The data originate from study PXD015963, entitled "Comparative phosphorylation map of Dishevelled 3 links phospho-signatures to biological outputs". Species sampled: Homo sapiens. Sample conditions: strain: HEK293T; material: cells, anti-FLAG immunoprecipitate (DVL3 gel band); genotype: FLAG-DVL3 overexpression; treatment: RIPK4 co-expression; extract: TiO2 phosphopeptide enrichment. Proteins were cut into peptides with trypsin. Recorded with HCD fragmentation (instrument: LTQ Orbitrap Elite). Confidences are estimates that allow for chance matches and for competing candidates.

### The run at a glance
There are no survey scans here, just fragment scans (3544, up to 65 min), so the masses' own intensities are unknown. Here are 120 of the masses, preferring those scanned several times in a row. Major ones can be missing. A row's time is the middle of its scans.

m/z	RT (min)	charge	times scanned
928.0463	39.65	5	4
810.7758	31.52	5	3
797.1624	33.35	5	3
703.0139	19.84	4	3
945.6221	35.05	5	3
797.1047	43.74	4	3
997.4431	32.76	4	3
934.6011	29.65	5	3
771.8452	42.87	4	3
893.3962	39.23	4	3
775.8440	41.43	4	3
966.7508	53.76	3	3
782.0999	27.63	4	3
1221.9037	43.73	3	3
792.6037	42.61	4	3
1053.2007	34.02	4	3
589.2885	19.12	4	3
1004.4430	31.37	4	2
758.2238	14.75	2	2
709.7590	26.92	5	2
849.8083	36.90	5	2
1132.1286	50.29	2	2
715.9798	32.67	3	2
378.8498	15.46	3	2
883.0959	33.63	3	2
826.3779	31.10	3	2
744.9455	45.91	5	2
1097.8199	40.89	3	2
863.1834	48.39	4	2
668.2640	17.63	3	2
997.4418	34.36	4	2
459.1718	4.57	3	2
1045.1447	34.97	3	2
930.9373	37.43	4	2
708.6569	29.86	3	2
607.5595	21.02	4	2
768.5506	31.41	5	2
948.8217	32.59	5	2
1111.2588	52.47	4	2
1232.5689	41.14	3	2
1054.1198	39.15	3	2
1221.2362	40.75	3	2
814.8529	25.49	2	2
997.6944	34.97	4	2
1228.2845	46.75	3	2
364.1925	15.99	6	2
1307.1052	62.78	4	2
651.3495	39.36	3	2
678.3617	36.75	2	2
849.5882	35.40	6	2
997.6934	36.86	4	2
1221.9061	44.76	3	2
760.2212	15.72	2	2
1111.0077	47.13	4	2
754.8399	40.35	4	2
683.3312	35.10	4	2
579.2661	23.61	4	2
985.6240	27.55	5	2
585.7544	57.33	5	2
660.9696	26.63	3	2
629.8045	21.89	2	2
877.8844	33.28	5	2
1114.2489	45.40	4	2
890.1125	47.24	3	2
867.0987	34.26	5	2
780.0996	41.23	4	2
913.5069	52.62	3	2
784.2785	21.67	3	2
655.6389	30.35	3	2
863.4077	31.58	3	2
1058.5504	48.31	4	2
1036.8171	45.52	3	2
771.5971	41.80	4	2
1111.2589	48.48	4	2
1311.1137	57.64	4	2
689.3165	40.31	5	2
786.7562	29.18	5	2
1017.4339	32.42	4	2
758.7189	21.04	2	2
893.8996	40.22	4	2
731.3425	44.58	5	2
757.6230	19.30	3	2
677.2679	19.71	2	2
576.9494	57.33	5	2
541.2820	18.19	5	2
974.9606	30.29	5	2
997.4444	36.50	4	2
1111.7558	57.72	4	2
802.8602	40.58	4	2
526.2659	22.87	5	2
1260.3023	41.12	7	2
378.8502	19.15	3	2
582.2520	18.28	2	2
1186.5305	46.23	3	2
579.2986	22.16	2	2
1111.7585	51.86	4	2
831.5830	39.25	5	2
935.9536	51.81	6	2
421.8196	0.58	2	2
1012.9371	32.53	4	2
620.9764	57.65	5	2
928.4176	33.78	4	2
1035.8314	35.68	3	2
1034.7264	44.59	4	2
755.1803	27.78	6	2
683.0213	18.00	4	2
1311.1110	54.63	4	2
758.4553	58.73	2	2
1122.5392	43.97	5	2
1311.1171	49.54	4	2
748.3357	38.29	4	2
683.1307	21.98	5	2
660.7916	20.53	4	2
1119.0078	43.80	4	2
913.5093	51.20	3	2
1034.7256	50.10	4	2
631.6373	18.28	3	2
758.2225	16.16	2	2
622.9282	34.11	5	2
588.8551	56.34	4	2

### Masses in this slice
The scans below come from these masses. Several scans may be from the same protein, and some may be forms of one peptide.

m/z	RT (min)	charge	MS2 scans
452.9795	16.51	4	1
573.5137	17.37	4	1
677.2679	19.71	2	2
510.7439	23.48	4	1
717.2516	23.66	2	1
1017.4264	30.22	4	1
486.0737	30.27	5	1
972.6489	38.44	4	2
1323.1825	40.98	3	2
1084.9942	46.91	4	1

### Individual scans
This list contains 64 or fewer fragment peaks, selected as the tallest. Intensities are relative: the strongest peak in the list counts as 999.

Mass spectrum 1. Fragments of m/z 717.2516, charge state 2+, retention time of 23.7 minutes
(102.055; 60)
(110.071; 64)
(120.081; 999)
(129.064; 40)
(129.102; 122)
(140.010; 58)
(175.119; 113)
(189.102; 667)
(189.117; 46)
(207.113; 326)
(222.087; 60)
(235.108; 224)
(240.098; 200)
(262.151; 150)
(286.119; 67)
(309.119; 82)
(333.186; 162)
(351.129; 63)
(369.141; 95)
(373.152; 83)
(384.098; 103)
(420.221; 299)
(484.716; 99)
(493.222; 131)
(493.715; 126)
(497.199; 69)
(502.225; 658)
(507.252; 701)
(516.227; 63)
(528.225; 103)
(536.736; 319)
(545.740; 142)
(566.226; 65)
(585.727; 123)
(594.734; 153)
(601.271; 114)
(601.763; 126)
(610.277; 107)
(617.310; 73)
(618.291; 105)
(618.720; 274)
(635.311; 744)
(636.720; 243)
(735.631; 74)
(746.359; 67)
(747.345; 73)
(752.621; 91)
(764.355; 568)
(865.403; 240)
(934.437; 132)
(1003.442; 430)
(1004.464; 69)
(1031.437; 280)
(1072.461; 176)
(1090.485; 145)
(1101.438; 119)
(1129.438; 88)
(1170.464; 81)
What it could be:
- FSS(ph)S(ph)TEQSSASR (prob. 95%)
Protein: Segment polarity protein dishevelled homolog DVL-3 (DVL3, Q92997) (or a close relative)
Annotated peaks:
y1: 175.119
y2: 262.151
y3: 333.186
y4: 420.221
y5: 507.252
y6: 635.311
y7: 764.355
y8: 865.403
b2: 235.108
y11-H3PO4++: 594.734
b3-H2O: 384.098
a2: 207.113
immonium E: 102.055
immonium F: 120.081

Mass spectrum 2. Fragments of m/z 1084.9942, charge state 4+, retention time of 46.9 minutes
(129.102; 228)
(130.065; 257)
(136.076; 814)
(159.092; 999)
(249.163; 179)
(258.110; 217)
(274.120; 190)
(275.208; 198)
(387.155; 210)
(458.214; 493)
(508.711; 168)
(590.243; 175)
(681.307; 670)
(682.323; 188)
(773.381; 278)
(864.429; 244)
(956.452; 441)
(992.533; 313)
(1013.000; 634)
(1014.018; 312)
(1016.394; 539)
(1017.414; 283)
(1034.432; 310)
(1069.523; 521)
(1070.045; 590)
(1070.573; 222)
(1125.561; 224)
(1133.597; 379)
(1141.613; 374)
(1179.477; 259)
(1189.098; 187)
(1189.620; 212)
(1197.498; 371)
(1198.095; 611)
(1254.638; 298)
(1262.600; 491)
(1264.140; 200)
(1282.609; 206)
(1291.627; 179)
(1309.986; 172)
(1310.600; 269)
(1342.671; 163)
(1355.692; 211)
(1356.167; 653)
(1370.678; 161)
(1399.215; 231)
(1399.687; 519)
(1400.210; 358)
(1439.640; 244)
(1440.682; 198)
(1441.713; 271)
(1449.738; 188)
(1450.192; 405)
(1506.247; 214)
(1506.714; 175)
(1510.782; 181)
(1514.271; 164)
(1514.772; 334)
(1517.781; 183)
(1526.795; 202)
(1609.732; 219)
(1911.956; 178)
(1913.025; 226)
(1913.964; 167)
What it could be:
- DWRPGS(ph)PGTYLETSWEEQLLEQQEYLEKEMEEAKK (prob. 85%)
- something else (prob. 15%)
Protein: Dixin (DIXDC1, Q155Q3)
Annotated peaks:
y2: 275.208
y7: 864.429
y15++: 956.452
y16++: 1013.000
y17++: 1069.523
y19++: 1198.095
y20++: 1262.600
b3: 458.214
y1-H2O: 129.102
y19-H2O++: 1189.098
y23-H2O++: 1440.682
b6-H3PO4: 681.307
b9-H2O: 1016.394
b9-H2O++: 508.711
b10-H2O: 1179.477
b10-H2O++: 590.243
a2: 274.120
immonium Y: 136.076
immonium W: 159.092

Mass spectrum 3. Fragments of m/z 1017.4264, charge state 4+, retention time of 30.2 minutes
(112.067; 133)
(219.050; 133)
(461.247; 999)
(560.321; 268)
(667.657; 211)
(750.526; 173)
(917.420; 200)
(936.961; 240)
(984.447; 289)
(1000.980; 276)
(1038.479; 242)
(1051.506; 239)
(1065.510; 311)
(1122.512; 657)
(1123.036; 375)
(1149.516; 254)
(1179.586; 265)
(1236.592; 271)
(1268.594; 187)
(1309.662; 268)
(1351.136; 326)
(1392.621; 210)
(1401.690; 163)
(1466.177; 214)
What it could be:
- TGGIGDSRPPSFHPHAGGGSQENLDNDTET(ph)DS(ph)LVSAQR (prob. 45%)
- TGGIGDSRPPSFHPHAGGGSQENLDNDT(ph)ETDS(ph)LVSAQR (prob. 10%)
- something else (prob. 45%)
Protein: Segment polarity protein dishevelled homolog DVL-3 (DVL3, Q92997), if the peptide is right
Annotated peaks under the best match:
y4: 461.247
y5: 560.321
b13: 1309.662
b20++: 936.961
b21++: 1000.980
b21+++: 667.657
b22++: 1065.510
b23++: 1122.512
b25++: 1236.592
b27++: 1351.136
b29++: 1466.177
y9-H3PO4: 1038.479
b28-H2O++: 1392.621

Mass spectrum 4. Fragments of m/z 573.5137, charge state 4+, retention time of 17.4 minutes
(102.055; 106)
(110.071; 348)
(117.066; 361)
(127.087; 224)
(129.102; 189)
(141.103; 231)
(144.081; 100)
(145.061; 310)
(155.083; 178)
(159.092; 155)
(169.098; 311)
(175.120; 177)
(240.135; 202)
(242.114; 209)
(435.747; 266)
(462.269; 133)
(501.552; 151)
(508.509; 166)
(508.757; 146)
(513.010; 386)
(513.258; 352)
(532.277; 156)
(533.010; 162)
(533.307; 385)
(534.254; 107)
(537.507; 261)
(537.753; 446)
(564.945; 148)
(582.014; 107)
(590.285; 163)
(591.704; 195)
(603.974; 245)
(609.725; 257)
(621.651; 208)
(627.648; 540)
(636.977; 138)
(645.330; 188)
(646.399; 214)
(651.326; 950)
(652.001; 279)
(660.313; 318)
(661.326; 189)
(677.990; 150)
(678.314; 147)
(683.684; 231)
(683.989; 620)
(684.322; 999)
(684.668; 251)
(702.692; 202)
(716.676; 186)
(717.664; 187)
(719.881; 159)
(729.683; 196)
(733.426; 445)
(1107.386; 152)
What it could be:
- SGPAAS(ph)EHSHRSHHSLASSLR (prob. 40%)
- SGPAASEHS(ph)HRSHHSLASSLR (prob. 30%)
- SGPAASEHSHRS(ph)HHSLASSLR (prob. 20%)
- something else (prob. 10%)
Protein: Segment polarity protein dishevelled homolog DVL-3 (DVL3, Q92997)
Annotated peaks under the best match:
y1: 175.120
y4: 462.269
y5: 533.307
y6: 646.399
y7: 733.426
y8++: 435.747
y17+++: 660.313
y18+++: 683.989
y19++++: 537.507
b2: 145.061
b3: 242.114
a2: 117.066
internal PAA: 240.135
immonium E: 102.055
immonium H: 110.071
y19++++ iso1: 537.753
y18+++ iso1: 684.322

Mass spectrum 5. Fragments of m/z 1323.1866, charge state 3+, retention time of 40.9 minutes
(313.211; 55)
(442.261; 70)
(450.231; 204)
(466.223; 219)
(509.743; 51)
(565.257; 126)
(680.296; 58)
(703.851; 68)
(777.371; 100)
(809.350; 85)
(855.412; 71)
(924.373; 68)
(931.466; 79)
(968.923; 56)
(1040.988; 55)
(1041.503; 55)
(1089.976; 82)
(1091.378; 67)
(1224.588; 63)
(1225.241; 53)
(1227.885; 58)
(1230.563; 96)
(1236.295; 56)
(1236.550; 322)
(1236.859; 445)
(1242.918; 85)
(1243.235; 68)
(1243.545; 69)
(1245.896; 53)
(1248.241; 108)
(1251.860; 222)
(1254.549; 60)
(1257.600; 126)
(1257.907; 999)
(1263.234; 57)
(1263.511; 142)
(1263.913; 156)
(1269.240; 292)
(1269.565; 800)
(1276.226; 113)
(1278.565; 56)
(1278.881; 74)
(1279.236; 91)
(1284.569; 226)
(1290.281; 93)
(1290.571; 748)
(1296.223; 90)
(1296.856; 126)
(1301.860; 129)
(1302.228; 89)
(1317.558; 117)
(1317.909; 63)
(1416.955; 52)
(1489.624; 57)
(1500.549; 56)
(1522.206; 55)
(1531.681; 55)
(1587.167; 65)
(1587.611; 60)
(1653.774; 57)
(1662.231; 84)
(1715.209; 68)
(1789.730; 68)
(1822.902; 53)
What it could be:
- RREPGGYDSSSTLM(ox)SS(ph)ELETTSFFDS(ph)DEDDSTSR (prob. 20%)
- RREPGGYDSSSTLM(ox)S(ph)SELETTSFFDS(ph)DEDDSTSR (prob. 15%)
- something else (prob. 65%)
Protein: Segment polarity protein dishevelled homolog DVL-3 (DVL3, Q92997), if the peptide is right
Annotated peaks under the best match:
y4: 450.231
y5: 565.257
y6: 680.296
y8: 924.373
y9: 1091.378
y12: 1500.549
b2: 313.211
b3: 442.261
b8++: 466.223
b9++: 509.743
b13++: 703.851
b14++: 777.371
b19++: 1089.976
b16-H2O: 1789.730
b19-H3PO4++: 1040.988
precursor-CH4SO+++: 1301.860

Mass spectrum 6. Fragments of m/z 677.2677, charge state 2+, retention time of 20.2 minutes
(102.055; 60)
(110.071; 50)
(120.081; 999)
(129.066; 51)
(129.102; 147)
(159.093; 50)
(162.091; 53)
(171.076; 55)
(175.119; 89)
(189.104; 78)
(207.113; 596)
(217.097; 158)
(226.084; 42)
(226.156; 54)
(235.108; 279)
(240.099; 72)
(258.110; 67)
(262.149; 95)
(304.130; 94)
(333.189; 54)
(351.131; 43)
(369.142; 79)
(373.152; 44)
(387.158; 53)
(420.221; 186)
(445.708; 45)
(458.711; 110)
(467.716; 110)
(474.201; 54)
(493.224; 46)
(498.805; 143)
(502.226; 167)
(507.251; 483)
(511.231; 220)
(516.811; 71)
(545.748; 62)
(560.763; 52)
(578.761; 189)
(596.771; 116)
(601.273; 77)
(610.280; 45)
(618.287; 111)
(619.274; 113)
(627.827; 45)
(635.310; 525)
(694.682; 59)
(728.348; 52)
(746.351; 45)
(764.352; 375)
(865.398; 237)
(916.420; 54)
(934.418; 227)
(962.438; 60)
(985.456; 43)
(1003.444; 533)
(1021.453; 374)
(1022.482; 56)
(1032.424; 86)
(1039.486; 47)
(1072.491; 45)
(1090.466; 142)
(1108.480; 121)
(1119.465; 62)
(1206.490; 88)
Relative to scan 1, the neutral mass is about 79.97 Da lighter. The peaks in common include that scan's y1, y2, y3, y4, y5, y6, y7 and y8.
What it could be:
- FSSS(ph)TEQSSASR (prob. 95%)
Protein: Segment polarity protein dishevelled homolog DVL-3 (DVL3, Q92997) (or a close relative)
Annotated peaks:
y1: 175.119
y2: 262.149
y3: 333.189
y4: 420.221
y5: 507.251
y6: 635.310
y7: 764.352
y8: 865.398
b2: 235.108
y6-NH3: 618.287
y7-H2O: 746.351
y9-H3PO4: 934.418
y9-H3PO4++: 467.716
y10-H3PO4: 1021.453
y10-H3PO4++: 511.231
y11-H3PO4: 1108.480
b2-H2O: 217.097
b3-H2O: 304.130
a2: 207.113
internal EQ-H2O: 240.099
internal EQ: 258.110
immonium E: 102.055
immonium F: 120.081

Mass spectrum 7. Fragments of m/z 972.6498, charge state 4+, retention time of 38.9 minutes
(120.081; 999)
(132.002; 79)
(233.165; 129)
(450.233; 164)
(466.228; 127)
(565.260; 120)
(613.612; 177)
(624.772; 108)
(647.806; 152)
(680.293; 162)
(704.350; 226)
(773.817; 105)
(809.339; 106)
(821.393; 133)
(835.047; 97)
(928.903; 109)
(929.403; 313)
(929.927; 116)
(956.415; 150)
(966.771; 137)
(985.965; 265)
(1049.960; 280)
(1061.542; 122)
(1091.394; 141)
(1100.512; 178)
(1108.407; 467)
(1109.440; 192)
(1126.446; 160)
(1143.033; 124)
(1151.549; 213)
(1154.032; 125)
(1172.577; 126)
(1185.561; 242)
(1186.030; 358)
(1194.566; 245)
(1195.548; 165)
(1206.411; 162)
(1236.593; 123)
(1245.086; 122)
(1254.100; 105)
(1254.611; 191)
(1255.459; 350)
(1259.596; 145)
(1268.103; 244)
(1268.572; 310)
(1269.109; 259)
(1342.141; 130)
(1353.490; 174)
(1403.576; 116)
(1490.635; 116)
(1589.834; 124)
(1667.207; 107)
What it could be:
- RREPGGYDSSSTLM(ox)SSELETTSFFDS(ph)DEDDSTSR (prob. 80%)
- something else (prob. 20%)
Protein: Segment polarity protein dishevelled homolog DVL-3 (DVL3, Q92997), if the peptide is right
Annotated peaks:
y4: 450.233
y5: 565.260
y6: 680.293
y7: 809.339
y10: 1206.411
b8++: 466.228
b17++: 928.903
b19++: 1049.960
b20++: 1100.512
b22++: 1194.566
b23++: 1268.103
y10-H3PO4: 1108.407
y11-H3PO4: 1255.459
b22-H2O++: 1185.561
b22-NH3++: 1186.030
immonium F: 120.081

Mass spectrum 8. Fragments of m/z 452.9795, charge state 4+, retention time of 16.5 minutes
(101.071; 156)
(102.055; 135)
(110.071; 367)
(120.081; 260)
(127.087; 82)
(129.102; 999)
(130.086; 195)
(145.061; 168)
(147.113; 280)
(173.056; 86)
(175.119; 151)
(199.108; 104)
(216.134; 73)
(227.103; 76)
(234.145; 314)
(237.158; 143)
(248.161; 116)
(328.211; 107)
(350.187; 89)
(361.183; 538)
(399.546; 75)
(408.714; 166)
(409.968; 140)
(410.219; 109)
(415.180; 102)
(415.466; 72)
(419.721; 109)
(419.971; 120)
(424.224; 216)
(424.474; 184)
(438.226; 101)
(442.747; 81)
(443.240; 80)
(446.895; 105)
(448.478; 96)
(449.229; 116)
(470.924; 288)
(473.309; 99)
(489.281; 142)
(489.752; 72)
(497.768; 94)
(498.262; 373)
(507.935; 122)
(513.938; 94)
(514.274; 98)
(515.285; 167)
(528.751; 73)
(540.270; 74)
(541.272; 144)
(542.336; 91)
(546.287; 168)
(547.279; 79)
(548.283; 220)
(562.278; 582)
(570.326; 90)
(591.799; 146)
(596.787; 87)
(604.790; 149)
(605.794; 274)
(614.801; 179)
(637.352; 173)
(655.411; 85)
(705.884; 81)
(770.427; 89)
What it could be:
- DGPEHATRLNGTAKGER (prob. 90%)
Protein: Segment polarity protein dishevelled homolog DVL-3 (DVL3, Q92997)
Annotated peaks:
y1: 175.119
y3: 361.183
y4: 489.281
y12++: 637.352
y13++: 705.884
y13+++: 470.924
y14+++: 513.938
y15+++: 546.287
y15++++: 409.968
y16++++: 424.224
b2: 173.056
a2: 145.061
precursor-H2O++++: 448.478
immonium E: 102.055
immonium H: 110.071
y15++++ iso1: 410.219
y16++++ iso1: 424.474
y14+++ iso1: 514.274

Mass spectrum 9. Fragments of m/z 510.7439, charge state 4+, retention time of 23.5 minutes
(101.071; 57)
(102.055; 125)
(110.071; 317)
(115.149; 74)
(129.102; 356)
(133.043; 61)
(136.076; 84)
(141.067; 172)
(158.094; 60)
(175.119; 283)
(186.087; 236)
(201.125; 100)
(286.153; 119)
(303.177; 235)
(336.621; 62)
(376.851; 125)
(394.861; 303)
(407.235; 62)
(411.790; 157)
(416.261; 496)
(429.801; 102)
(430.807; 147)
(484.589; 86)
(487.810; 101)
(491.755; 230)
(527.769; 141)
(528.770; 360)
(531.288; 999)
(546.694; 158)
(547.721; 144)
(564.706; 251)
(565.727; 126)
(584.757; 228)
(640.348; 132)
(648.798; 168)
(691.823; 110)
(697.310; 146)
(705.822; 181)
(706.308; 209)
What it could be:
- ANMDKDELHNQNVDLQR (prob. 90%)
Protein: Dixin (DIXDC1, Q155Q3)
Annotated peaks:
y1: 175.119
y2: 303.177
y3: 416.261
y4: 531.288
b2: 186.087
b10++: 584.757
y2-NH3: 286.153
a2: 158.094
immonium Q: 101.071
immonium E: 102.055
immonium H: 110.071

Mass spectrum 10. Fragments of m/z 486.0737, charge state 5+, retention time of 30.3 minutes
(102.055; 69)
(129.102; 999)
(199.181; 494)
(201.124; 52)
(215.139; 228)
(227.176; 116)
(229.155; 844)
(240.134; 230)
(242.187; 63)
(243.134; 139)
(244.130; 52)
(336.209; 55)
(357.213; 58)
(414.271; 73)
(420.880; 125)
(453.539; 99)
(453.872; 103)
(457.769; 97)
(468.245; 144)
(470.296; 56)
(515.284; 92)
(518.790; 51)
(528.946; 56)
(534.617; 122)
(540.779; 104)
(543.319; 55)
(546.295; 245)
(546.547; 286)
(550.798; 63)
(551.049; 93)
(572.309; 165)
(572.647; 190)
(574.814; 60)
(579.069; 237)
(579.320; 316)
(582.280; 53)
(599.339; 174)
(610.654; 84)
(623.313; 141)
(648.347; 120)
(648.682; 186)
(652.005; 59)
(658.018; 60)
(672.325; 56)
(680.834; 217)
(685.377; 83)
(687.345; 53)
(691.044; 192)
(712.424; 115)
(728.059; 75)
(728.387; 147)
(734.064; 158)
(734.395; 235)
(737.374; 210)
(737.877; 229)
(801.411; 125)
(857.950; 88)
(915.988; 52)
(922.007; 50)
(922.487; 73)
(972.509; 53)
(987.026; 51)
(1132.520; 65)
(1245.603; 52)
What it could be:
- TLLDRVKLESPTVSTLTPSSPGK (prob. 60%)
- something else (prob. 40%)
Protein: Pyrroline-5-carboxylate reductase 2 (PYCR2, Q96C36), if the peptide is right
Annotated peaks:
y6: 572.309
b2: 215.139
b5: 599.339
b8++: 470.296
y1-H2O: 129.102
immonium E: 102.055

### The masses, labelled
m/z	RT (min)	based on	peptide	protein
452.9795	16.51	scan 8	DGPEHATRLNGTAKGER	DVL3
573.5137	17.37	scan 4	SGPAAS(ph)EHSHRSHHSLASSLR (site uncertain)	DVL3
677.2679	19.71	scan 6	FSSS(ph)TEQSSASR	DVL3 (or a close relative)
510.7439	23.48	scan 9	ANMDKDELHNQNVDLQR	DIXDC1
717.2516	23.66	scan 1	FSS(ph)S(ph)TEQSSASR	DVL3 (or a close relative)
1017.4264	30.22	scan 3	TGGIGDSRPPSFHPHAGGGSQENLDNDTET(ph)DS(ph)LVSAQR (only a guess)	DVL3, if the peptide is right
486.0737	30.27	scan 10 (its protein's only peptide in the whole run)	TLLDRVKLESPTVSTLTPSSPGK (uncertain)	PYCR2, if the peptide is right (rests on one peptide)
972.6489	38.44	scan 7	RREPGGYDSSSTLM(ox)SSELETTSFFDS(ph)DEDDSTSR (uncertain)	DVL3, if the peptide is right
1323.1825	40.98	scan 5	RREPGGYDSSSTLM(ox)SS(ph)ELETTSFFDS(ph)DEDDSTSR (only a guess)	DVL3, if the peptide is right
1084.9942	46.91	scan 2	DWRPGS(ph)PGTYLETSWEEQLLEQQEYLEKEMEEAKK	DIXDC1

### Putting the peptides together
- Scans 1, 4, 6 and 8: 3 peptides of Segment polarity protein dishevelled homolog DVL-3 (DVL3, Q92997). These scans cover residues 150-166, 201-212 and 625-645 of its 716 residues. 1 of the peptides could also come from a close relative. Scans 3, 5 and 7 may belong here too.
- Scans 2 and 9: 2 peptides of Dixin (DIXDC1, Q155Q3). These scans cover residues 266-300 and 395-411 of its 683 residues.